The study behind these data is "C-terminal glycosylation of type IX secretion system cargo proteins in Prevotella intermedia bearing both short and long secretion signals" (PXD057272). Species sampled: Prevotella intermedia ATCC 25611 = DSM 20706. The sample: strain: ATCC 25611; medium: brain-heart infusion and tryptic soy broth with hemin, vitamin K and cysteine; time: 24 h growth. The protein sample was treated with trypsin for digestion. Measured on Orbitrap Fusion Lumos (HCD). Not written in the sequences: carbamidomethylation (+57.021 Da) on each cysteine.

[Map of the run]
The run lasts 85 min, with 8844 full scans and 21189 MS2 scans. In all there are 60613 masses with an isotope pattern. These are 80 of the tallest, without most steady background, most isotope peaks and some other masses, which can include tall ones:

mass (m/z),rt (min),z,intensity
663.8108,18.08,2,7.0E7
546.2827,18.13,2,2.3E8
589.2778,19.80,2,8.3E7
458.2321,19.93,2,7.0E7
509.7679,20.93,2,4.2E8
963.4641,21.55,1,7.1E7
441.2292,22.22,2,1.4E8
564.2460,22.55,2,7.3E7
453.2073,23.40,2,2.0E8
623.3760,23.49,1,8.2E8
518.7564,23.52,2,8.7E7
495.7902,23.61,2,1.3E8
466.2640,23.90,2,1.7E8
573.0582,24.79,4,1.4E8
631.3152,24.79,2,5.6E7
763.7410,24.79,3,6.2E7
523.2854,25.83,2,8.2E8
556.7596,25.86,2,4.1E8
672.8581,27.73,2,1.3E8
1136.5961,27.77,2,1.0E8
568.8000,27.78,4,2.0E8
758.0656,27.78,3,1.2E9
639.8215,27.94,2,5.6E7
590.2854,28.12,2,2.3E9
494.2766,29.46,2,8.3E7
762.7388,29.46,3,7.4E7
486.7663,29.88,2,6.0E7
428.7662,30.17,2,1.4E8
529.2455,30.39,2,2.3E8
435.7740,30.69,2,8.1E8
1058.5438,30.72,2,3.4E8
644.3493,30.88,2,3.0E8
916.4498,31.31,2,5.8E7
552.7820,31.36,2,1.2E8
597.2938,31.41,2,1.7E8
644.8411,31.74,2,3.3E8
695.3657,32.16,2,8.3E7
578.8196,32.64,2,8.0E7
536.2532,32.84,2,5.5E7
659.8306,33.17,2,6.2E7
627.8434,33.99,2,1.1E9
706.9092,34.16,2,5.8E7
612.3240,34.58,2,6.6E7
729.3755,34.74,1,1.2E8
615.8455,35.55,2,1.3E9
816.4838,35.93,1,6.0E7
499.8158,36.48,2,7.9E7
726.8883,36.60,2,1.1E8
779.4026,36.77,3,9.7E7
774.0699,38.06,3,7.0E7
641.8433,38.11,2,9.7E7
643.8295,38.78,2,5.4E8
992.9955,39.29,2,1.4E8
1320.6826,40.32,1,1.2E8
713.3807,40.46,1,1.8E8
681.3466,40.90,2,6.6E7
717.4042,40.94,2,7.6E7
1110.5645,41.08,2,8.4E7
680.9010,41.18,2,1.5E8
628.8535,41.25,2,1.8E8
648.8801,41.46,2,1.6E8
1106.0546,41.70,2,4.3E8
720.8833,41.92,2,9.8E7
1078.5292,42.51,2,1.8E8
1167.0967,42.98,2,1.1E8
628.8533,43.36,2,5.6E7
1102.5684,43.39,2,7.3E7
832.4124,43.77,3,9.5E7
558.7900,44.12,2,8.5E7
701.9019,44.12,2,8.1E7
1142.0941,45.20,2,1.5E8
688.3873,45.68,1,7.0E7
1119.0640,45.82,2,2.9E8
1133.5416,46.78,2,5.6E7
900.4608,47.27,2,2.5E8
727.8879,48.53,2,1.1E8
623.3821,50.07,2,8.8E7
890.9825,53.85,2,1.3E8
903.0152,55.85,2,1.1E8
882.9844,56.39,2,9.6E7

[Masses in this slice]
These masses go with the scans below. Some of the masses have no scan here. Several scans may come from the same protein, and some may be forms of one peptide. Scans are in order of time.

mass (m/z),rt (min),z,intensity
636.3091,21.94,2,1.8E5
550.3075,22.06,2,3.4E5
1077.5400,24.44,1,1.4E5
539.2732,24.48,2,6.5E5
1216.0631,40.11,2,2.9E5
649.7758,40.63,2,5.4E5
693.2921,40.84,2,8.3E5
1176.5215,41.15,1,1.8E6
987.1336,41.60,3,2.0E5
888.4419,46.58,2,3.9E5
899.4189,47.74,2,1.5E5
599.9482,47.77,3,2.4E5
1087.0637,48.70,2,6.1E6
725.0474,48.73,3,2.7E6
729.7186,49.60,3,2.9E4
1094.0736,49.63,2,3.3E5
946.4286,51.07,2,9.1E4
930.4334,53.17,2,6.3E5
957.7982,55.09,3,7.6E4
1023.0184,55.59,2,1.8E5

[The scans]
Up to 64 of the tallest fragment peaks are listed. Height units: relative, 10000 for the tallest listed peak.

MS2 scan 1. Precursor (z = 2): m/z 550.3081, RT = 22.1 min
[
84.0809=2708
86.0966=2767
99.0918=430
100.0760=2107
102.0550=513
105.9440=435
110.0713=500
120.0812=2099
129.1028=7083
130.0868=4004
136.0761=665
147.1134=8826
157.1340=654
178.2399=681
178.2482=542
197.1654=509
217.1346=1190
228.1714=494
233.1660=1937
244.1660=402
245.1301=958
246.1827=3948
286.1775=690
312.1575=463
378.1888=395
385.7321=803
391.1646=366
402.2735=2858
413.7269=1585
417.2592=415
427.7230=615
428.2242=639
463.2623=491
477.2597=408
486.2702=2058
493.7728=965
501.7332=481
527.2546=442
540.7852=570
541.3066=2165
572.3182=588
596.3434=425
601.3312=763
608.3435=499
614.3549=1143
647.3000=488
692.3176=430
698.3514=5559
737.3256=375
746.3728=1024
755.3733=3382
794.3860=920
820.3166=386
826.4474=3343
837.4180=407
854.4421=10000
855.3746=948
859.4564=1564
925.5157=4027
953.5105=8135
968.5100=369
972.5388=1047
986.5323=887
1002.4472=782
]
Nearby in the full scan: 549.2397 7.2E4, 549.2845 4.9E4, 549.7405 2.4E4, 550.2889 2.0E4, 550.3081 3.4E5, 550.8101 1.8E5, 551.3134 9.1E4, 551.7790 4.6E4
Leading candidate: LSERPDGVVK
Match probability: 0.99
Labelled peaks:
[
84.0809=2708 "immonium K-NH3"
86.0966=2767 "immonium L/I"
99.0918=430 "n/a"
100.0760=2107 "n/a"
102.0550=513 "immonium E"
105.9440=435 "n/a"
110.0713=500 "n/a"
120.0812=2099 "n/a"
129.1028=7083 "y1-H2O"
130.0868=4004 "y1-NH3"
136.0761=665 "n/a"
147.1134=8826 "y1"
157.1340=654 "n/a"
178.2399=681 "n/a"
178.2482=542 "n/a"
197.1654=509 "n/a"
217.1346=1190 "n/a"
228.1714=494 "y2-H2O"
233.1660=1937 "n/a"
244.1660=402 "n/a"
245.1301=958 "n/a"
246.1827=3948 "y2"
286.1775=690 "n/a"
312.1575=463 "b3-H2O"
378.1888=395 "b7++"
385.7321=803 "y7++"
391.1646=366 "n/a"
402.2735=2858 "y4"
413.7269=1585 "n/a"
417.2592=415 "n/a"
427.7230=615 "b8++"
428.2242=639 "b8++ M+1"
463.2623=491 "n/a"
477.2597=408 "b9++"
486.2702=2058 "b4"
493.7728=965 "y9++"
501.7332=481 "n/a"
527.2546=442 "n/a"
540.7852=570 "n/a"
541.3066=2165 "parent-H2O++"
572.3182=588 "n/a"
596.3434=425 "y6-H2O"
601.3312=763 "n/a"
608.3435=499 "n/a"
614.3549=1143 "y6"
647.3000=488 "n/a"
692.3176=430 "n/a"
698.3514=5559 "b6"
737.3256=375 "n/a"
746.3728=1024 "n/a"
755.3733=3382 "b7"
794.3860=920 "n/a"
820.3166=386 "n/a"
826.4474=3343 "a8"
837.4180=407 "b8-NH3"
854.4421=10000 "b8"
855.3746=948 "n/a"
859.4564=1564 "n/a"
925.5157=4027 "a9"
953.5105=8135 "b9"
968.5100=369 "n/a"
972.5388=1047 "n/a"
986.5323=887 "y9"
1002.4472=782 "n/a"
]

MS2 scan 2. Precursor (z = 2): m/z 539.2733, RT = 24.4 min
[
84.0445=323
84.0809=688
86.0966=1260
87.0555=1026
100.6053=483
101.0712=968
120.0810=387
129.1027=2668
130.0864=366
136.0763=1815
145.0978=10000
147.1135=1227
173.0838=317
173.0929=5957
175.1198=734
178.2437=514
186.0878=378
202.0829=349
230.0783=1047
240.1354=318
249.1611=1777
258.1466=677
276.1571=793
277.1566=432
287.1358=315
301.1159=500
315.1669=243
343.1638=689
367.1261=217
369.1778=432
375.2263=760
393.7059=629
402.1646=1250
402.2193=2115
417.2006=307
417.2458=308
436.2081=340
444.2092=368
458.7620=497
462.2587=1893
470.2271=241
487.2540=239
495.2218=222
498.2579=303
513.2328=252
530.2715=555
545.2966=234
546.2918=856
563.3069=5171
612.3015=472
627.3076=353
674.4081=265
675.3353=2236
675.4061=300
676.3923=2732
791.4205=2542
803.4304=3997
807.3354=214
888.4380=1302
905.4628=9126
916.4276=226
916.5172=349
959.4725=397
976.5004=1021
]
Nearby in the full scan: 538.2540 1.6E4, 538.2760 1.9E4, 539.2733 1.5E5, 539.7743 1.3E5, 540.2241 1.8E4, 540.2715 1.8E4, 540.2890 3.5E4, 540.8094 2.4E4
Leading candidate: TANDITSVEK
Match probability: 0.99
Labelled peaks:
[
84.0445=323 "immonium E-H2O"
84.0809=688 "immonium K-NH3"
86.0966=1260 "immonium L/I"
87.0555=1026 "immonium N"
100.6053=483 "n/a"
101.0712=968 "n/a"
120.0810=387 "n/a"
129.1027=2668 "y1-H2O"
130.0864=366 "y1-NH3"
136.0763=1815 "n/a"
145.0978=10000 "a2"
147.1135=1227 "y1"
173.0838=317 "n/a"
173.0929=5957 "b2"
175.1198=734 "n/a"
178.2437=514 "n/a"
186.0878=378 "internal AN"
202.0829=349 "internal ND-CO"
230.0783=1047 "internal ND"
240.1354=318 "n/a"
249.1611=1777 "n/a"
258.1466=677 "y2-H2O"
276.1571=793 "y2"
277.1566=432 "n/a"
287.1358=315 "b3"
301.1159=500 "internal AND"
315.1669=243 "n/a"
343.1638=689 "internal NDI"
367.1261=217 "n/a"
369.1778=432 "n/a"
375.2263=760 "y3"
393.7059=629 "n/a"
402.1646=1250 "b4"
402.2193=2115 "n/a"
417.2006=307 "internal DITS"
417.2458=308 "n/a"
436.2081=340 "n/a"
444.2092=368 "internal NDIT"
458.7620=497 "n/a"
462.2587=1893 "y4"
470.2271=241 "n/a"
487.2540=239 "n/a"
495.2218=222 "n/a"
498.2579=303 "n/a"
513.2328=252 "n/a"
530.2715=555 "parent-H2O++"
545.2966=234 "y5-H2O"
546.2918=856 "n/a"
563.3069=5171 "y5"
612.3015=472 "n/a"
627.3076=353 "n/a"
674.4081=265 "n/a"
675.3353=2236 "n/a"
675.4061=300 "n/a"
676.3923=2732 "y6"
791.4205=2542 "y7"
803.4304=3997 "n/a"
807.3354=214 "n/a"
888.4380=1302 "y8-NH3"
905.4628=9126 "y8"
916.4276=226 "n/a"
916.5172=349 "n/a"
959.4725=397 "y9-NH3"
976.5004=1021 "y9"
]

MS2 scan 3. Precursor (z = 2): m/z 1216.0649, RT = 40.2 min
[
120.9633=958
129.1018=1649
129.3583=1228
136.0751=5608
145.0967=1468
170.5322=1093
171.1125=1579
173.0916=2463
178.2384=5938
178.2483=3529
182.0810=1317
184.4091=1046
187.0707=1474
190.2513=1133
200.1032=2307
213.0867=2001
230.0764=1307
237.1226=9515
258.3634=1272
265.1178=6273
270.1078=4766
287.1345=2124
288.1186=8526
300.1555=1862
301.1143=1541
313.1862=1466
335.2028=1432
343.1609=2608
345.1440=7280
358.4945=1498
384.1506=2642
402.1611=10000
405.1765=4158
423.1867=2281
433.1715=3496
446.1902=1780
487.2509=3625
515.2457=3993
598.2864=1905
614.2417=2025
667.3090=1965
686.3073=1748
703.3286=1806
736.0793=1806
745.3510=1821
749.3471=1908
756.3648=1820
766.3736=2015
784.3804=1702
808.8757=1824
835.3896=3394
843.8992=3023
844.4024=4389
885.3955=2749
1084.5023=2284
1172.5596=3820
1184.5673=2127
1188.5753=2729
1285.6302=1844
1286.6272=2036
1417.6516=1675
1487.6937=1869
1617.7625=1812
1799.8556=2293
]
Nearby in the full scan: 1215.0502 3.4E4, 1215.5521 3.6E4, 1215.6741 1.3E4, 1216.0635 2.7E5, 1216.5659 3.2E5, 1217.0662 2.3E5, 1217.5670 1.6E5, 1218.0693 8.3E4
Against scan 2, the neutral mass is about 1353.58 Da heavier. The peaks in common include scan 2's b2, b3 and b4.
Leading candidate: TANDITSVEKENNAQAIGETYY
Match probability: 0.99
Labelled peaks:
[
120.9633=958 "n/a"
129.1018=1649 "n/a"
129.3583=1228 "n/a"
136.0751=5608 "immonium Y"
145.0967=1468 "a2"
170.5322=1093 "n/a"
171.1125=1579 "n/a"
173.0916=2463 "b2"
178.2384=5938 "n/a"
178.2483=3529 "n/a"
182.0810=1317 "y1"
184.4091=1046 "n/a"
187.0707=1474 "n/a"
190.2513=1133 "n/a"
200.1032=2307 "n/a"
213.0867=2001 "n/a"
230.0764=1307 "n/a"
237.1226=9515 "n/a"
258.3634=1272 "n/a"
265.1178=6273 "n/a"
270.1078=4766 "b3-NH3"
287.1345=2124 "b3"
288.1186=8526 "internal GET"
300.1555=1862 "internal IGE"
301.1143=1541 "internal AND"
313.1862=1466 "internal QAI"
335.2028=1432 "n/a"
343.1609=2608 "internal NDI"
345.1440=7280 "y2"
358.4945=1498 "n/a"
384.1506=2642 "b4-H2O"
402.1611=10000 "b4"
405.1765=4158 "n/a"
423.1867=2281 "n/a"
433.1715=3496 "n/a"
446.1902=1780 "y3"
487.2509=3625 "a5"
515.2457=3993 "b5"
598.2864=1905 "b6-H2O"
614.2417=2025 "y5-H2O"
667.3090=1965 "n/a"
686.3073=1748 "n/a"
703.3286=1806 "b7"
736.0793=1806 "n/a"
745.3510=1821 "n/a"
749.3471=1908 "n/a"
756.3648=1820 "n/a"
766.3736=2015 "n/a"
784.3804=1702 "b8-H2O"
808.8757=1824 "n/a"
835.3896=3394 "b16-NH3++"
843.8992=3023 "b16++"
844.4024=4389 "b16++ M+1"
885.3955=2749 "n/a"
1084.5023=2284 "n/a"
1172.5596=3820 "n/a"
1184.5673=2127 "n/a"
1188.5753=2729 "b11"
1285.6302=1844 "n/a"
1286.6272=2036 "n/a"
1417.6516=1675 "n/a"
1487.6937=1869 "b14"
1617.7625=1812 "n/a"
1799.8556=2293 "n/a"
]

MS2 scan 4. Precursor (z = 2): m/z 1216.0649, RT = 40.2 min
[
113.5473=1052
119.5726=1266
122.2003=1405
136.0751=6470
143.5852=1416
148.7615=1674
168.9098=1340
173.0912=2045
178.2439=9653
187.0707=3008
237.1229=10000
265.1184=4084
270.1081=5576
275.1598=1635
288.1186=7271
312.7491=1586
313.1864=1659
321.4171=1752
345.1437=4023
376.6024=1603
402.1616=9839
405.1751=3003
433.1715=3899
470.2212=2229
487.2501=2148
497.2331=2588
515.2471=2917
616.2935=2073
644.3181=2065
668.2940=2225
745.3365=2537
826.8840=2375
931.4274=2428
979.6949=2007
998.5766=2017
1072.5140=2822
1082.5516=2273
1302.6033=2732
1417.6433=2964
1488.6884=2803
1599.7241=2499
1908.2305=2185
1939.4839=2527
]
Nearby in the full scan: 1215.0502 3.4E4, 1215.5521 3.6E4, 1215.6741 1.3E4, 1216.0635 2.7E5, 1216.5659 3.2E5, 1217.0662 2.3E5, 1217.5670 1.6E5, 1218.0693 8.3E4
Same precursor as scan 3 and at about the same time. The peaks in common include scan 3's b2, b4, b5 and y2.
Leading candidate: TANDITSVEKENNAQAIGETYY
Match probability: 0.90
Labelled peaks:
[
113.5473=1052 "n/a"
119.5726=1266 "n/a"
122.2003=1405 "n/a"
136.0751=6470 "immonium Y"
143.5852=1416 "n/a"
148.7615=1674 "n/a"
168.9098=1340 "n/a"
173.0912=2045 "b2"
178.2439=9653 "n/a"
187.0707=3008 "n/a"
237.1229=10000 "n/a"
265.1184=4084 "n/a"
270.1081=5576 "b3-NH3"
275.1598=1635 "n/a"
288.1186=7271 "internal GET"
312.7491=1586 "n/a"
313.1864=1659 "internal QAI"
321.4171=1752 "n/a"
345.1437=4023 "y2"
376.6024=1603 "n/a"
402.1616=9839 "b4"
405.1751=3003 "n/a"
433.1715=3899 "n/a"
470.2212=2229 "n/a"
487.2501=2148 "a5"
497.2331=2588 "b5-H2O"
515.2471=2917 "b5"
616.2935=2073 "b6"
644.3181=2065 "n/a"
668.2940=2225 "n/a"
745.3365=2537 "y6"
826.8840=2375 "n/a"
931.4274=2428 "b9"
979.6949=2007 "n/a"
998.5766=2017 "n/a"
1072.5140=2822 "n/a"
1082.5516=2273 "n/a"
1302.6033=2732 "b12"
1417.6433=2964 "n/a"
1488.6884=2803 "n/a"
1599.7241=2499 "n/a"
1908.2305=2185 "n/a"
1939.4839=2527 "n/a"
]

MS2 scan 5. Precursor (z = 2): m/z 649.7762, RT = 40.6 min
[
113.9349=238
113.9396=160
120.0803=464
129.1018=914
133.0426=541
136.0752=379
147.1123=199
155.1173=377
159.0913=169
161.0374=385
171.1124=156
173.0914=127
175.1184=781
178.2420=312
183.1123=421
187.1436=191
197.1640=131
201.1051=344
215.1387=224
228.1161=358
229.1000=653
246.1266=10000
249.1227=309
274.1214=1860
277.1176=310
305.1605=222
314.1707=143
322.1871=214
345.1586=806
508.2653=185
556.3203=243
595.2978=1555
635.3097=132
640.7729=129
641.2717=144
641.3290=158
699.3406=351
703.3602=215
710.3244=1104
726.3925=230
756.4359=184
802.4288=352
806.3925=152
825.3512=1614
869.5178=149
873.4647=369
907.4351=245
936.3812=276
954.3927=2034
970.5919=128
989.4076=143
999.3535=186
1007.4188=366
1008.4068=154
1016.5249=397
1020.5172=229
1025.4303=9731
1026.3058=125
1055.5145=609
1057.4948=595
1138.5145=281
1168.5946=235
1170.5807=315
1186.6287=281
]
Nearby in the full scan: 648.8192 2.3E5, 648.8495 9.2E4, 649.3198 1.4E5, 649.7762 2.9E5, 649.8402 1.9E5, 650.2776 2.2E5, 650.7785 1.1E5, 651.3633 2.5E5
Leading candidate: CIAEDDSWFR
Match probability: 0.99
Labelled peaks:
[
113.9349=238 "n/a"
113.9396=160 "n/a"
120.0803=464 "immonium F"
129.1018=914 "n/a"
133.0426=541 "a1"
136.0752=379 "n/a"
147.1123=199 "n/a"
155.1173=377 "n/a"
159.0913=169 "immonium W"
161.0374=385 "n/a"
171.1124=156 "n/a"
173.0914=127 "n/a"
175.1184=781 "y1"
178.2420=312 "n/a"
183.1123=421 "n/a"
187.1436=191 "n/a"
197.1640=131 "n/a"
201.1051=344 "n/a"
215.1387=224 "n/a"
228.1161=358 "n/a"
229.1000=653 "n/a"
246.1266=10000 "a2"
249.1227=309 "n/a"
274.1214=1860 "b2"
277.1176=310 "n/a"
305.1605=222 "y2-NH3"
314.1707=143 "internal IAE"
322.1871=214 "y2"
345.1586=806 "b3"
508.2653=185 "y3"
556.3203=243 "n/a"
595.2978=1555 "y4"
635.3097=132 "n/a"
640.7729=129 "parent-H2O++"
641.2717=144 "parent-H2O++ M+1"
641.3290=158 "n/a"
699.3406=351 "n/a"
703.3602=215 "n/a"
710.3244=1104 "y5"
726.3925=230 "n/a"
756.4359=184 "n/a"
802.4288=352 "n/a"
806.3925=152 "n/a"
825.3512=1614 "y6"
869.5178=149 "n/a"
873.4647=369 "n/a"
907.4351=245 "n/a"
936.3812=276 "y7-H2O"
954.3927=2034 "y7"
970.5919=128 "n/a"
989.4076=143 "n/a"
999.3535=186 "n/a"
1007.4188=366 "y8-H2O"
1008.4068=154 "y8-NH3"
1016.5249=397 "n/a"
1020.5172=229 "n/a"
1025.4303=9731 "y8"
1026.3058=125 "n/a"
1055.5145=609 "n/a"
1057.4948=595 "n/a"
1138.5145=281 "y9"
1168.5946=235 "n/a"
1170.5807=315 "n/a"
1186.6287=281 "n/a"
]

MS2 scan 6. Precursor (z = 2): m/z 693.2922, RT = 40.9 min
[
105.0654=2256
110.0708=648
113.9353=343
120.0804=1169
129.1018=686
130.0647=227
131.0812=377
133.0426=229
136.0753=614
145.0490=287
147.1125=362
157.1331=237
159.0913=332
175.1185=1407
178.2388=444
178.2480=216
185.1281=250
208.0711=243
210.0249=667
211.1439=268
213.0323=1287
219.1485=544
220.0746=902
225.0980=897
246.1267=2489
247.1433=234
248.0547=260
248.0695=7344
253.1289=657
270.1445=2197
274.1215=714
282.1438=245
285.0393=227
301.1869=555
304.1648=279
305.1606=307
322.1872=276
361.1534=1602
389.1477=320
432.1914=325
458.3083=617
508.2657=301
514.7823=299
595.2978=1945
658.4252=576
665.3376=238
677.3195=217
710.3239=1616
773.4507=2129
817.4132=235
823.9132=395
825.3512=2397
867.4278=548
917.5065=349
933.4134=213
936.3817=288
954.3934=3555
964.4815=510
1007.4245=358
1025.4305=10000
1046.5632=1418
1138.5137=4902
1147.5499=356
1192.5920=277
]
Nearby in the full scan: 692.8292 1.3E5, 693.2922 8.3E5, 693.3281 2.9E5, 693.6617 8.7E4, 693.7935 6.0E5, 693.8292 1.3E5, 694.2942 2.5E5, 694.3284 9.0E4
Against scan 5, the neutral mass is about 87.03 Da heavier. Shared peaks include scan 5's y2, y3, y4, y5, y6, y7, y8 and y9. Shifted by that mass: that scan's b2 to 361.1534 (b3 here), b3 to 432.1914 (b4 here).
Leading candidate: SCIAEDDSWFR
Match probability: 0.99
Labelled peaks:
[
105.0654=2256 "n/a"
110.0708=648 "n/a"
113.9353=343 "n/a"
120.0804=1169 "immonium F"
129.1018=686 "n/a"
130.0647=227 "n/a"
131.0812=377 "n/a"
133.0426=229 "immonium C(cam)"
136.0753=614 "n/a"
145.0490=287 "n/a"
147.1125=362 "n/a"
157.1331=237 "internal IA-CO"
159.0913=332 "immonium W"
175.1185=1407 "y1"
178.2388=444 "n/a"
178.2480=216 "n/a"
185.1281=250 "internal IA"
208.0711=243 "n/a"
210.0249=667 "n/a"
211.1439=268 "n/a"
213.0323=1287 "n/a"
219.1485=544 "n/a"
220.0746=902 "a2"
225.0980=897 "n/a"
246.1267=2489 "internal CI-CO"
247.1433=234 "n/a"
248.0547=260 "n/a"
248.0695=7344 "b2"
253.1289=657 "n/a"
270.1445=2197 "n/a"
274.1215=714 "internal CI"
282.1438=245 "n/a"
285.0393=227 "n/a"
301.1869=555 "n/a"
304.1648=279 "n/a"
305.1606=307 "y2-NH3"
322.1872=276 "y2"
361.1534=1602 "b3"
389.1477=320 "internal DSW"
432.1914=325 "b4"
458.3083=617 "n/a"
508.2657=301 "y3"
514.7823=299 "n/a"
595.2978=1945 "y4"
658.4252=576 "n/a"
665.3376=238 "n/a"
677.3195=217 "n/a"
710.3239=1616 "y5"
773.4507=2129 "n/a"
817.4132=235 "n/a"
823.9132=395 "n/a"
825.3512=2397 "y6"
867.4278=548 "n/a"
917.5065=349 "n/a"
933.4134=213 "n/a"
936.3817=288 "y7-H2O"
954.3934=3555 "y7"
964.4815=510 "n/a"
1007.4245=358 "y8-H2O"
1025.4305=10000 "y8"
1046.5632=1418 "n/a"
1138.5137=4902 "y9"
1147.5499=356 "n/a"
1192.5920=277 "n/a"
]

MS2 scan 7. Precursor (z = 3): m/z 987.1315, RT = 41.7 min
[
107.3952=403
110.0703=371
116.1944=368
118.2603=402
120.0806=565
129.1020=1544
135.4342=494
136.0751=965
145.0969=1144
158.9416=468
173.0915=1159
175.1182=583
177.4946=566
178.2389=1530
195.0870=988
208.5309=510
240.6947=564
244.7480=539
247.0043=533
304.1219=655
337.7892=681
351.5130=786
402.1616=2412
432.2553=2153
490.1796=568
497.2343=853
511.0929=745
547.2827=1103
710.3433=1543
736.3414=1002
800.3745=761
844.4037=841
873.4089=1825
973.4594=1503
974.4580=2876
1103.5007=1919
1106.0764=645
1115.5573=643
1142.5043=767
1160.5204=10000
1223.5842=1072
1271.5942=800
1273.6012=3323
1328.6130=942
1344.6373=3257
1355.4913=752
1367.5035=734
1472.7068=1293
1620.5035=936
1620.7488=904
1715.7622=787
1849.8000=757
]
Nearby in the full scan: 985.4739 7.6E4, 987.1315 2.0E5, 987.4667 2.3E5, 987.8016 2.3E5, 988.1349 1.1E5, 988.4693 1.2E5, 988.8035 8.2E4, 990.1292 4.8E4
Compared with scan 3, this peptide measures about 528.26 Da heavier. Recurring here: scan 3's b2 and b4. Moved by the same mass: scan 3's y1 to 710.3433 (y6 here), y2 to 873.4089 (y7 here), y3 to 974.4580 (y8 here).
Leading candidate: TANDITSVEKENNAQAIGETYYDLSGR
Match probability: 0.99
Labelled peaks:
[
107.3952=403 "n/a"
110.0703=371 "n/a"
116.1944=368 "n/a"
118.2603=402 "n/a"
120.0806=565 "n/a"
129.1020=1544 "n/a"
135.4342=494 "n/a"
136.0751=965 "immonium Y"
145.0969=1144 "a2"
158.9416=468 "n/a"
173.0915=1159 "b2"
175.1182=583 "y1"
177.4946=566 "n/a"
178.2389=1530 "n/a"
195.0870=988 "n/a"
208.5309=510 "n/a"
240.6947=564 "n/a"
244.7480=539 "n/a"
247.0043=533 "n/a"
304.1219=655 "n/a"
337.7892=681 "n/a"
351.5130=786 "n/a"
402.1616=2412 "b4"
432.2553=2153 "y4"
490.1796=568 "n/a"
497.2343=853 "b5-H2O"
511.0929=745 "n/a"
547.2827=1103 "y5"
710.3433=1543 "y6"
736.3414=1002 "n/a"
800.3745=761 "n/a"
844.4037=841 "n/a"
873.4089=1825 "y7"
973.4594=1503 "n/a"
974.4580=2876 "y8"
1103.5007=1919 "y9"
1106.0764=645 "n/a"
1115.5573=643 "n/a"
1142.5043=767 "y10-H2O"
1160.5204=10000 "y10"
1223.5842=1072 "n/a"
1271.5942=800 "n/a"
1273.6012=3323 "y11"
1328.6130=942 "y24-NH3++"
1344.6373=3257 "y12"
1355.4913=752 "n/a"
1367.5035=734 "n/a"
1472.7068=1293 "y13"
1620.5035=936 "n/a"
1620.7488=904 "n/a"
1715.7622=787 "n/a"
1849.8000=757 "n/a"
]

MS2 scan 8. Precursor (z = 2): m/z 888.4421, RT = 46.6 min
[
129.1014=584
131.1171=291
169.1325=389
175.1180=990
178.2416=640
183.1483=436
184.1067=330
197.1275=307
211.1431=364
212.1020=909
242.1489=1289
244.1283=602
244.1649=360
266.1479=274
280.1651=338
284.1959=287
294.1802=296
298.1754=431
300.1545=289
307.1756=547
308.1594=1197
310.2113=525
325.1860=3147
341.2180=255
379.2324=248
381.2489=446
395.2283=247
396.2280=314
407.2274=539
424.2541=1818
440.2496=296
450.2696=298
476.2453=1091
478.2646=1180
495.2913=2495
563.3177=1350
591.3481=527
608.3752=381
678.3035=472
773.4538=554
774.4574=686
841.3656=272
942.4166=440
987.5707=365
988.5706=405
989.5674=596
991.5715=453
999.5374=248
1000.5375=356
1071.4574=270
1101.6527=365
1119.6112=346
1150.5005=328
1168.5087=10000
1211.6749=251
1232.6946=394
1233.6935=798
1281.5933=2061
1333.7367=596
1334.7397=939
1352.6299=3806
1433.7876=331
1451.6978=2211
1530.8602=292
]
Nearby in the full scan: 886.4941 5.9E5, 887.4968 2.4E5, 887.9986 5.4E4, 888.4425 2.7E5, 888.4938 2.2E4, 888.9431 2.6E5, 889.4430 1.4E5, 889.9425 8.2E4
Leading candidate: no peptide assigned

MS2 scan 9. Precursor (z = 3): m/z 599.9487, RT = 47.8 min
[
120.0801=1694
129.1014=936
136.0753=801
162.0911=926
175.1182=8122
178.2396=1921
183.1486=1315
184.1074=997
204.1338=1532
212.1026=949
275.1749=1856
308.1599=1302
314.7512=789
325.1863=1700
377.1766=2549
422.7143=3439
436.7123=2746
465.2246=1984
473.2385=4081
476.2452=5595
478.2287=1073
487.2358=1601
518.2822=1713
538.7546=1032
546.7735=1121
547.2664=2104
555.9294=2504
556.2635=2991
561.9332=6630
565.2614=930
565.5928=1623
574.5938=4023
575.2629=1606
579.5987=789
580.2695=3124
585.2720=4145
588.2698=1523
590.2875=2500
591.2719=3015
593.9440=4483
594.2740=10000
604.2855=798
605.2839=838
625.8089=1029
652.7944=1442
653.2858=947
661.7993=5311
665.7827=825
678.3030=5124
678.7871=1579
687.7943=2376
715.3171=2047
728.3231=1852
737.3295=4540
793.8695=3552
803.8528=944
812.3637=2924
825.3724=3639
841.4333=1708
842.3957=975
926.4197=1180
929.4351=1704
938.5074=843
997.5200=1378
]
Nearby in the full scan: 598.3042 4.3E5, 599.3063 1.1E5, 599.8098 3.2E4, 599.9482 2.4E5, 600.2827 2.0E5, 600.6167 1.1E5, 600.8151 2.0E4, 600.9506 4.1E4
Leading candidate: NPIVALPETFSDVSDR and a calcium ion in place of two protons (+37.947 Da), position not fixed by the fragments
Match probability: 0.90
Labelled peaks:
[
120.0801=1694 "immonium F"
129.1014=936 "n/a"
136.0753=801 "n/a"
162.0911=926 "n/a"
175.1182=8122 "y1"
178.2396=1921 "n/a"
183.1486=1315 "n/a"
184.1074=997 "a2"
204.1338=1532 "n/a"
212.1026=949 "b2"
275.1749=1856 "n/a"
308.1599=1302 "b3-NH3"
314.7512=789 "n/a"
325.1863=1700 "b3"
377.1766=2549 "y3"
422.7143=3439 "n/a"
436.7123=2746 "n/a"
465.2246=1984 "n/a"
473.2385=4081 "n/a"
476.2452=5595 "y4"
478.2287=1073 "n/a"
487.2358=1601 "n/a"
518.2822=1713 "n/a"
538.7546=1032 "n/a"
546.7735=1121 "n/a"
547.2664=2104 "n/a"
555.9294=2504 "n/a"
556.2635=2991 "n/a"
561.9332=6630 "y15+++"
565.2614=930 "n/a"
565.5928=1623 "n/a"
574.5938=4023 "n/a"
575.2629=1606 "n/a"
579.5987=789 "n/a"
580.2695=3124 "n/a"
585.2720=4145 "n/a"
588.2698=1523 "n/a"
590.2875=2500 "n/a"
591.2719=3015 "y5"
593.9440=4483 "parent-H2O+++"
594.2740=10000 "parent-NH3+++"
604.2855=798 "n/a"
605.2839=838 "n/a"
625.8089=1029 "n/a"
652.7944=1442 "n/a"
653.2858=947 "n/a"
661.7993=5311 "n/a"
665.7827=825 "n/a"
678.3030=5124 "y6"
678.7871=1579 "y12-H2O++"
687.7943=2376 "y12++"
715.3171=2047 "n/a"
728.3231=1852 "y13-H2O++"
737.3295=4540 "y13++"
793.8695=3552 "y14++"
803.8528=944 "n/a"
812.3637=2924 "n/a"
825.3724=3639 "y7"
841.4333=1708 "n/a"
842.3957=975 "y15++"
926.4197=1180 "y8"
929.4351=1704 "n/a"
938.5074=843 "n/a"
997.5200=1378 "n/a"
]

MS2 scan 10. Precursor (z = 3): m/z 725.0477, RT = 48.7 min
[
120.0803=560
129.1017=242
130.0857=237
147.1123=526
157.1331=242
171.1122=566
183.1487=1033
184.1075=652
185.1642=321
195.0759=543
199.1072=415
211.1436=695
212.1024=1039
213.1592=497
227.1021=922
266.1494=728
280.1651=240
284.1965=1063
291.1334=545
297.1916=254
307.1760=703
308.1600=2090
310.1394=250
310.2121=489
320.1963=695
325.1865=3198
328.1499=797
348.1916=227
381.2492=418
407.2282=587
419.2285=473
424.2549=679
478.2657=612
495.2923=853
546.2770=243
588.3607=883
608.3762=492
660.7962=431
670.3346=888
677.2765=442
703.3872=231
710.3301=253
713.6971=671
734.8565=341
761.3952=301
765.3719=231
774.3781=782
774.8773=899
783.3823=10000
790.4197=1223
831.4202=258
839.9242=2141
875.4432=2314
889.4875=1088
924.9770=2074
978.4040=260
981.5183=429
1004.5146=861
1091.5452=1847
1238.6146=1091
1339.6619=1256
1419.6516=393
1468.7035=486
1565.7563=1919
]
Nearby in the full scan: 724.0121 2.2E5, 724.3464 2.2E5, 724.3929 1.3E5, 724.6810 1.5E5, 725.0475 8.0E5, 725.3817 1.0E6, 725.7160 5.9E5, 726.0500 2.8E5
Against scan 9, this peptide measures about 375.30 Da heavier. Recurring here: scan 9's b2 and b3. Shifted by that mass, divided by the ion's charge: scan 9's y12++ to 875.4432 (y15++ here), y13++ to 924.9770 (y16++ here), y14++ to 981.5183 (y17++ here).
Leading candidate: NPIVALPETFSDVSDRWVK
Match probability: 0.99
Labelled peaks:
[
120.0803=560 "immonium F"
129.1017=242 "y1-H2O"
130.0857=237 "y1-NH3"
147.1123=526 "y1"
157.1331=242 "n/a"
171.1122=566 "internal VA"
183.1487=1033 "internal PI-CO"
184.1075=652 "a2"
185.1642=321 "internal IV-CO"
195.0759=543 "b2-NH3"
199.1072=415 "internal PE-CO"
211.1436=695 "internal PI"
212.1024=1039 "b2"
213.1592=497 "internal IV"
227.1021=922 "internal PE"
266.1494=728 "n/a"
280.1651=240 "n/a"
284.1965=1063 "internal IVA"
291.1334=545 "n/a"
297.1916=254 "a3"
307.1760=703 "b3-H2O"
308.1600=2090 "b3-NH3"
310.1394=250 "internal PET-H2O"
310.2121=489 "internal PIV"
320.1963=695 "n/a"
325.1865=3198 "b3"
328.1499=797 "internal PET"
348.1916=227 "n/a"
381.2492=418 "internal PIVA"
407.2282=587 "b4-NH3"
419.2285=473 "n/a"
424.2549=679 "b4"
478.2657=612 "b5-NH3"
495.2923=853 "b5"
546.2770=243 "y9++"
588.3607=883 "y4"
608.3762=492 "b6"
660.7962=431 "n/a"
670.3346=888 "y11++"
677.2765=442 "internal PETFSD"
703.3872=231 "y5"
710.3301=253 "n/a"
713.6971=671 "n/a"
734.8565=341 "y12++"
761.3952=301 "n/a"
765.3719=231 "n/a"
774.3781=782 "y13-H2O++"
774.8773=899 "y13-H2O++ M+1"
783.3823=10000 "y13++"
790.4197=1223 "y6"
831.4202=258 "n/a"
839.9242=2141 "y14++"
875.4432=2314 "y15++"
889.4875=1088 "y7"
924.9770=2074 "y16++"
978.4040=260 "n/a"
981.5183=429 "y17++"
1004.5146=861 "y8"
1091.5452=1847 "y9"
1238.6146=1091 "y10"
1339.6619=1256 "y11"
1419.6516=393 "n/a"
1468.7035=486 "y12"
1565.7563=1919 "y13"
]

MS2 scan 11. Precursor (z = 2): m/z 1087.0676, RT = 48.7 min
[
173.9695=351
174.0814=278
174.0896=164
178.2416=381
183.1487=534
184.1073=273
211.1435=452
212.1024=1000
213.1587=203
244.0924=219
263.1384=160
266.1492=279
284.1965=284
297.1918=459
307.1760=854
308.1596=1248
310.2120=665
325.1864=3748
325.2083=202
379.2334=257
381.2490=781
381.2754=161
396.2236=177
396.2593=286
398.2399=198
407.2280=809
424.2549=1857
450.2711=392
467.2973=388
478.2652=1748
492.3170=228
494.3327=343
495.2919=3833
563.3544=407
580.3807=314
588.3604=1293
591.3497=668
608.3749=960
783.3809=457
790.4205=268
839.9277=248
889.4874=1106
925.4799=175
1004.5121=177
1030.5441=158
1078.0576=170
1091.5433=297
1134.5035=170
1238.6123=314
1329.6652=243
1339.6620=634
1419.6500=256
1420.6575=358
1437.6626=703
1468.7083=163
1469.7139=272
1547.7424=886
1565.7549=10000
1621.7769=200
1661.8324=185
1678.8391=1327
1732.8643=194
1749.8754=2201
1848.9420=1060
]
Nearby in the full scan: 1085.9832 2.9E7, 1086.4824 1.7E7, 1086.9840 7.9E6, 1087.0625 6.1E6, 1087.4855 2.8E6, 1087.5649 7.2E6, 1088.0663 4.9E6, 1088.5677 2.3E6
The same neutral mass as scan 10, at another charge and at about the same time. The peaks in common include scan 10's y8, y9, y10, y11, y12, y13, y13++ and y14++.
Leading candidate: NPIVALPETFSDVSDRWVK
Match probability: 0.99
Labelled peaks:
[
173.9695=351 "n/a"
174.0814=278 "n/a"
174.0896=164 "n/a"
178.2416=381 "n/a"
183.1487=534 "internal PI-CO"
184.1073=273 "a2"
211.1435=452 "internal PI"
212.1024=1000 "b2"
213.1587=203 "internal IV"
244.0924=219 "n/a"
263.1384=160 "n/a"
266.1492=279 "n/a"
284.1965=284 "internal IVA"
297.1918=459 "a3"
307.1760=854 "b3-H2O"
308.1596=1248 "b3-NH3"
310.2120=665 "internal PIV"
325.1864=3748 "b3"
325.2083=202 "n/a"
379.2334=257 "n/a"
381.2490=781 "internal PIVA"
381.2754=161 "n/a"
396.2236=177 "n/a"
396.2593=286 "a4"
398.2399=198 "n/a"
407.2280=809 "b4-NH3"
424.2549=1857 "b4"
450.2711=392 "n/a"
467.2973=388 "a5"
478.2652=1748 "b5-NH3"
492.3170=228 "n/a"
494.3327=343 "internal PIVAL"
495.2919=3833 "b5"
563.3544=407 "n/a"
580.3807=314 "a6"
588.3604=1293 "y4"
591.3497=668 "b6-NH3"
608.3749=960 "b6"
783.3809=457 "y13++"
790.4205=268 "y6"
839.9277=248 "y14++"
889.4874=1106 "y7"
925.4799=175 "n/a"
1004.5121=177 "y8"
1030.5441=158 "n/a"
1078.0576=170 "parent-H2O++"
1091.5433=297 "y9"
1134.5035=170 "n/a"
1238.6123=314 "y10"
1329.6652=243 "n/a"
1339.6620=634 "y11"
1419.6500=256 "n/a"
1420.6575=358 "n/a"
1437.6626=703 "n/a"
1468.7083=163 "y12"
1469.7139=272 "y12 M+1"
1547.7424=886 "y13-H2O"
1565.7549=10000 "y13"
1621.7769=200 "n/a"
1661.8324=185 "n/a"
1678.8391=1327 "y14"
1732.8643=194 "y15-NH3"
1749.8754=2201 "y15"
1848.9420=1060 "y16"
]

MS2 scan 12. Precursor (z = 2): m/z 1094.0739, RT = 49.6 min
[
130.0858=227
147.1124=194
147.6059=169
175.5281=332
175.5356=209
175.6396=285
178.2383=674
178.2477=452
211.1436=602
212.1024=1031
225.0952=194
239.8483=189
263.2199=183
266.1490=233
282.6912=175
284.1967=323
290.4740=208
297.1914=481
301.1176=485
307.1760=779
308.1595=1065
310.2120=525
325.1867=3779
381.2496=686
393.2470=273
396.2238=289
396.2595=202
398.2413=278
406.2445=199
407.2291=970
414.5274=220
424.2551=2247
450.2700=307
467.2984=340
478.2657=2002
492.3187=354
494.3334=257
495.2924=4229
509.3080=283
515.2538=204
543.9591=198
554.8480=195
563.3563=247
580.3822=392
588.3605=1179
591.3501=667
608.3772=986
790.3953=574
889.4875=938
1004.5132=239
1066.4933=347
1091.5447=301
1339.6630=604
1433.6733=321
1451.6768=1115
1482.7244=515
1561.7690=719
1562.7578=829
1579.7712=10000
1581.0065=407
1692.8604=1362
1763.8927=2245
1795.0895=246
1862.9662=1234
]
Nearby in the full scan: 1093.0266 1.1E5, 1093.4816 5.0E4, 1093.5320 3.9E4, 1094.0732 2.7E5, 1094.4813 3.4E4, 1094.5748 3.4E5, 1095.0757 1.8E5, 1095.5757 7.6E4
Relative to scan 10, the neutral mass is about 14.01 Da heavier. The peaks in common include that scan's b5, b6, y1, y4, y7, y8, y9 and y11. Moved by the same mass, divided by the ion's charge: that scan's y12 to 1482.7244, y13 to 1579.7712, y13++ to 790.3953.
Leading candidate: NPIVALPE[Methyl]TFSDVSDRWVK
Match probability: 0.90
Labelled peaks:
[
130.0858=227 "y1-NH3"
147.1124=194 "y1"
147.6059=169 "n/a"
175.5281=332 "n/a"
175.5356=209 "n/a"
175.6396=285 "n/a"
178.2383=674 "n/a"
178.2477=452 "n/a"
211.1436=602 "internal PI"
212.1024=1031 "b2"
225.0952=194 "n/a"
239.8483=189 "n/a"
263.2199=183 "n/a"
266.1490=233 "n/a"
282.6912=175 "n/a"
284.1967=323 "internal IVA"
290.4740=208 "n/a"
297.1914=481 "a3"
301.1176=485 "n/a"
307.1760=779 "b3-H2O"
308.1595=1065 "b3-NH3"
310.2120=525 "internal PIV"
325.1867=3779 "b3"
381.2496=686 "internal PIVA"
393.2470=273 "n/a"
396.2238=289 "n/a"
396.2595=202 "a4"
398.2413=278 "n/a"
406.2445=199 "b4-H2O"
407.2291=970 "b4-NH3"
414.5274=220 "n/a"
424.2551=2247 "b4"
450.2700=307 "n/a"
467.2984=340 "a5"
478.2657=2002 "b5-NH3"
492.3187=354 "n/a"
494.3334=257 "internal PIVAL"
495.2924=4229 "b5"
509.3080=283 "n/a"
515.2538=204 "n/a"
543.9591=198 "n/a"
554.8480=195 "n/a"
563.3563=247 "n/a"
580.3822=392 "a6"
588.3605=1179 "y4"
591.3501=667 "b6-NH3"
608.3772=986 "b6"
790.3953=574 "y13++"
889.4875=938 "y7"
1004.5132=239 "y8"
1066.4933=347 "n/a"
1091.5447=301 "y9"
1339.6630=604 "y11"
1433.6733=321 "n/a"
1451.6768=1115 "n/a"
1482.7244=515 "y12"
1561.7690=719 "y13-H2O"
1562.7578=829 "y13-NH3"
1579.7712=10000 "y13"
1581.0065=407 "n/a"
1692.8604=1362 "y14"
1763.8927=2245 "y15"
1795.0895=246 "n/a"
1862.9662=1234 "y16"
]

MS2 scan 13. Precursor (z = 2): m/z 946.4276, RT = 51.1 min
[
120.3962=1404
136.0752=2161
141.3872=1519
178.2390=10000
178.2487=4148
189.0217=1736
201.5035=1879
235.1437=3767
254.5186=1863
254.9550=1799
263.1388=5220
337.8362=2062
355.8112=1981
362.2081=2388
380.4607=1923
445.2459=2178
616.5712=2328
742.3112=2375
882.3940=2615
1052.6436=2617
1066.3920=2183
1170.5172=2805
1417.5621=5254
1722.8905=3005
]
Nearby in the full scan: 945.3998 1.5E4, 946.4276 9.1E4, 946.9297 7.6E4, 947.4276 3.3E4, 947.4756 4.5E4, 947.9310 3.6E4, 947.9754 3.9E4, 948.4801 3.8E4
Leading candidate: VYVLSCIAEDDSW[Dioxidation]FR
Match probability: 0.35
Labelled peaks:
[
120.3962=1404 "n/a"
136.0752=2161 "immonium Y"
141.3872=1519 "n/a"
178.2390=10000 "n/a"
178.2487=4148 "n/a"
189.0217=1736 "n/a"
201.5035=1879 "n/a"
235.1437=3767 "a2"
254.5186=1863 "n/a"
254.9550=1799 "n/a"
263.1388=5220 "b2"
337.8362=2062 "n/a"
355.8112=1981 "n/a"
362.2081=2388 "b3"
380.4607=1923 "n/a"
445.2459=2178 "n/a"
616.5712=2328 "n/a"
742.3112=2375 "y5"
882.3940=2615 "n/a"
1052.6436=2617 "n/a"
1066.3920=2183 "n/a"
1170.5172=2805 "y9"
1417.5621=5254 "y11"
1722.8905=3005 "n/a"
]

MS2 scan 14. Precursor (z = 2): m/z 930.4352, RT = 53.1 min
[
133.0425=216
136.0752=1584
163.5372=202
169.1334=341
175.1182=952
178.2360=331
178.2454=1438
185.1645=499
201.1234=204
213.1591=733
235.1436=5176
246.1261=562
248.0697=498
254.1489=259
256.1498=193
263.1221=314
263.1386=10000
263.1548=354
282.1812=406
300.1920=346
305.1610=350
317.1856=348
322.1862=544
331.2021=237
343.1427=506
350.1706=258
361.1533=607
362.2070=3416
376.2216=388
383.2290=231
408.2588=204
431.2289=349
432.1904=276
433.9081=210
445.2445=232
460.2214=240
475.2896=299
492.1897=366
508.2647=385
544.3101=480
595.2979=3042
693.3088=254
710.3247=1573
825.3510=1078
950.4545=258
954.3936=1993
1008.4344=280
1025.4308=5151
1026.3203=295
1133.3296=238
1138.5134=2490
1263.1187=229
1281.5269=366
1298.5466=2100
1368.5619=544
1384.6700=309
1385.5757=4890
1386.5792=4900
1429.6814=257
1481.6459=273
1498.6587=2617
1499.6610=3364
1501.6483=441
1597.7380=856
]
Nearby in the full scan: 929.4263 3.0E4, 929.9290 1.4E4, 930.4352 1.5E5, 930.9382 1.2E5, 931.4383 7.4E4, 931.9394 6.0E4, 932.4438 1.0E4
Against scan 6, the neutral mass is about 474.29 Da heavier. The peaks in common include that scan's y2, y3, y4, y5, y6, y7, y8 and y9.
Leading candidate: VYVLSCIAEDDSWFR
Match probability: 0.99
Labelled peaks:
[
133.0425=216 "immonium C(cam)"
136.0752=1584 "immonium Y"
163.5372=202 "n/a"
169.1334=341 "n/a"
175.1182=952 "y1"
178.2360=331 "n/a"
178.2454=1438 "n/a"
185.1645=499 "internal VL-CO"
201.1234=204 "internal LS"
213.1591=733 "internal VL"
235.1436=5176 "a2"
246.1261=562 "n/a"
248.0697=498 "internal SC"
254.1489=259 "n/a"
256.1498=193 "n/a"
263.1221=314 "n/a"
263.1386=10000 "b2"
263.1548=354 "n/a"
282.1812=406 "internal VLS-H2O"
300.1920=346 "internal VLS"
305.1610=350 "y2-NH3"
317.1856=348 "n/a"
322.1862=544 "y2"
331.2021=237 "n/a"
343.1427=506 "internal LSC-H2O"
350.1706=258 "n/a"
361.1533=607 "internal LSC"
362.2070=3416 "b3"
376.2216=388 "internal YVL"
383.2290=231 "n/a"
408.2588=204 "n/a"
431.2289=349 "n/a"
432.1904=276 "internal SCIA"
433.9081=210 "n/a"
445.2445=232 "n/a"
460.2214=240 "internal VLSC"
475.2896=299 "b4"
492.1897=366 "n/a"
508.2647=385 "y3"
544.3101=480 "b5-H2O"
595.2979=3042 "y4"
693.3088=254 "n/a"
710.3247=1573 "y5"
825.3510=1078 "y6"
950.4545=258 "n/a"
954.3936=1993 "y7"
1008.4344=280 "n/a"
1025.4308=5151 "y8"
1026.3203=295 "n/a"
1133.3296=238 "n/a"
1138.5134=2490 "y9"
1263.1187=229 "n/a"
1281.5269=366 "y10-NH3"
1298.5466=2100 "y10"
1368.5619=544 "y11-NH3"
1384.6700=309 "n/a"
1385.5757=4890 "y11"
1386.5792=4900 "y11 M+1"
1429.6814=257 "n/a"
1481.6459=273 "y12-NH3"
1498.6587=2617 "y12"
1499.6610=3364 "y12 M+1"
1501.6483=441 "n/a"
1597.7380=856 "y13"
]

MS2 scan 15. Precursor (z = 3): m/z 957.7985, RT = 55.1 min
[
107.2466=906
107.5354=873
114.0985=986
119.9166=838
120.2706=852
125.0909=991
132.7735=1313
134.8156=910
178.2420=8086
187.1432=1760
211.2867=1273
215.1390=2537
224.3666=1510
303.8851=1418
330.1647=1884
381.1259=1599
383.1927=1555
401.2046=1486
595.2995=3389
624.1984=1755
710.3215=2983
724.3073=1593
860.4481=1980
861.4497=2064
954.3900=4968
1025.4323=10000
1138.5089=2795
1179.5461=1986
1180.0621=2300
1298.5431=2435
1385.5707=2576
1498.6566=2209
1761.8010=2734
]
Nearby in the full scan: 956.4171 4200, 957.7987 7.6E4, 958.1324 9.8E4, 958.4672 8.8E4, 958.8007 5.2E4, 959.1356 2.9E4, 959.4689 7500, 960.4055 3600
Relative to scan 14, this peptide measures about 1011.52 Da heavier. Recurring here: that scan's y4, y5, y7, y8, y9, y10, y11 and y12.
Leading candidate: ITLDAPGTDKVYVLSCIAEDDSWFR
Match probability: 0.90
Labelled peaks:
[
107.2466=906 "n/a"
107.5354=873 "n/a"
114.0985=986 "n/a"
119.9166=838 "n/a"
120.2706=852 "n/a"
125.0909=991 "n/a"
132.7735=1313 "n/a"
134.8156=910 "n/a"
178.2420=8086 "n/a"
187.1432=1760 "a2"
211.2867=1273 "n/a"
215.1390=2537 "b2"
224.3666=1510 "n/a"
303.8851=1418 "n/a"
330.1647=1884 "internal TLD"
381.1259=1599 "n/a"
383.1927=1555 "n/a"
401.2046=1486 "n/a"
595.2995=3389 "y4"
624.1984=1755 "n/a"
710.3215=2983 "y5"
724.3073=1593 "n/a"
860.4481=1980 "n/a"
861.4497=2064 "n/a"
954.3900=4968 "y7"
1025.4323=10000 "y8"
1138.5089=2795 "y9"
1179.5461=1986 "y20++"
1180.0621=2300 "n/a"
1298.5431=2435 "y10"
1385.5707=2576 "y11"
1498.6566=2209 "y12"
1761.8010=2734 "n/a"
]

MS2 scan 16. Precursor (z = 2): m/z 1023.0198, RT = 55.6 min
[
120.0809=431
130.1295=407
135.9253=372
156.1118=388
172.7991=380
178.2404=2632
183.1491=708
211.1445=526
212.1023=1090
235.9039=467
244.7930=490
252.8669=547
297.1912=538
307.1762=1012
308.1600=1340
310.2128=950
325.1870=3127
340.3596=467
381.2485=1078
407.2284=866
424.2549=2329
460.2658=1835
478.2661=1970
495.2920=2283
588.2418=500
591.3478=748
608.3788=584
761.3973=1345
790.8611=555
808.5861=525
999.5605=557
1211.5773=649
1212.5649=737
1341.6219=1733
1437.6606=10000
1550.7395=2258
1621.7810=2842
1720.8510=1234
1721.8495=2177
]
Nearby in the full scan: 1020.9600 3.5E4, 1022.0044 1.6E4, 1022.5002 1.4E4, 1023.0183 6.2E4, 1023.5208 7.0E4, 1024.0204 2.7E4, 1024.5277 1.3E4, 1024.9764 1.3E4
Relative to scan 11, the neutral mass is about 128.10 Da lighter. Shared peaks include that scan's b2, b3, b4, b5 and b6. Shifted by that mass: scan 11's y4 to 460.2658 (y3 here), y7 to 761.3973 (y6 here), y11 to 1211.5773 (y10 here), y13 to 1437.6606 (y12 here), y14 to 1550.7395 (y13 here).
Leading candidate: NPIVALPETFSDVSDRWV
Match probability: 0.90
Labelled peaks:
[
120.0809=431 "immonium F"
130.1295=407 "n/a"
135.9253=372 "n/a"
156.1118=388 "n/a"
172.7991=380 "n/a"
178.2404=2632 "n/a"
183.1491=708 "internal PI-CO"
211.1445=526 "internal PI"
212.1023=1090 "b2"
235.9039=467 "n/a"
244.7930=490 "n/a"
252.8669=547 "n/a"
297.1912=538 "a3"
307.1762=1012 "b3-H2O"
308.1600=1340 "b3-NH3"
310.2128=950 "internal PIV"
325.1870=3127 "b3"
340.3596=467 "n/a"
381.2485=1078 "internal PIVA"
407.2284=866 "b4-NH3"
424.2549=2329 "b4"
460.2658=1835 "y3"
478.2661=1970 "b5-NH3"
495.2920=2283 "b5"
588.2418=500 "n/a"
591.3478=748 "b6-NH3"
608.3788=584 "b6"
761.3973=1345 "y6"
790.8611=555 "n/a"
808.5861=525 "n/a"
999.5605=557 "n/a"
1211.5773=649 "y10"
1212.5649=737 "n/a"
1341.6219=1733 "n/a"
1437.6606=10000 "y12"
1550.7395=2258 "y13"
1621.7810=2842 "y14"
1720.8510=1234 "y15"
1721.8495=2177 "y15 M+1"
]

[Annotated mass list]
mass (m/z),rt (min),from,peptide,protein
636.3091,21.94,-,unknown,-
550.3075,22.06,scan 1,LSERPDGVVK,a variant or close relative of Lipocalin-like domain-containing protein (A0A2A6EFJ4)
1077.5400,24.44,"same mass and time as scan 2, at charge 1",TANDITSVEK,Lipocalin-like domain-containing protein (A0A2A6EFJ4)
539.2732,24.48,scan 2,TANDITSVEK,Lipocalin-like domain-containing protein (A0A2A6EFJ4)
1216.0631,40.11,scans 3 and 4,TANDITSVEKENNAQAIGETYY,Lipocalin-like domain-containing protein (A0A2A6EFJ4)
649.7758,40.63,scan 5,CIAEDDSWFR,Lipocalin-like domain-containing protein (A0A2A6EFJ4)
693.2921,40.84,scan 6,SCIAEDDSWFR,Lipocalin-like domain-containing protein (A0A2A6EFJ4)
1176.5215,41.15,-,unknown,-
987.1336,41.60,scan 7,TANDITSVEKENNAQAIGETYYDLSGR,Lipocalin-like domain-containing protein (A0A2A6EFJ4)
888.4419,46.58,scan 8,unknown,-
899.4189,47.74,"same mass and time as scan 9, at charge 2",NPIVALPETFSDVSDR with a calcium ion in place of two protons (+37.947 Da); the site is not settled,Lipocalin-like domain-containing protein (A0A2A6EFJ4)
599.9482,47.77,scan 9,"NPIVALPETFSDVSDR plus a calcium ion in place of two protons (+37.947 Da), site not determined",Lipocalin-like domain-containing protein (A0A2A6EFJ4)
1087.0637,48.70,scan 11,NPIVALPETFSDVSDRWVK,Lipocalin-like domain-containing protein (A0A2A6EFJ4)
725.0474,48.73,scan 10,NPIVALPETFSDVSDRWVK,Lipocalin-like domain-containing protein (A0A2A6EFJ4)
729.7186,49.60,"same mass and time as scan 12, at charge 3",NPIVALPE[Methyl]TFSDVSDRWVK,Lipocalin-like domain-containing protein (A0A2A6EFJ4)
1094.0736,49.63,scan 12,NPIVALPE[Methyl]TFSDVSDRWVK,Lipocalin-like domain-containing protein (A0A2A6EFJ4)
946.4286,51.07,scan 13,VYVLSCIAEDDSW[Dioxidation]FR (only a guess),"Lipocalin-like domain-containing protein (A0A2A6EFJ4), if the peptide is right"
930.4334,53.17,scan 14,VYVLSCIAEDDSWFR,Lipocalin-like domain-containing protein (A0A2A6EFJ4)
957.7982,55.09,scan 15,ITLDAPGTDKVYVLSCIAEDDSWFR,Lipocalin-like domain-containing protein (A0A2A6EFJ4)
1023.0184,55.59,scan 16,NPIVALPETFSDVSDRWV,Lipocalin-like domain-containing protein (A0A2A6EFJ4)

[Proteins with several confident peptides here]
- Scans 1, 2, 3, 4, 5, 6, 7, 9, 10, 11, 12, 14, 15 and 16: 11 peptides of Lipocalin-like domain-containing protein (CLI71_06360, A0A2A6EFJ4) or of its close relatives. Scan 13 may belong here too.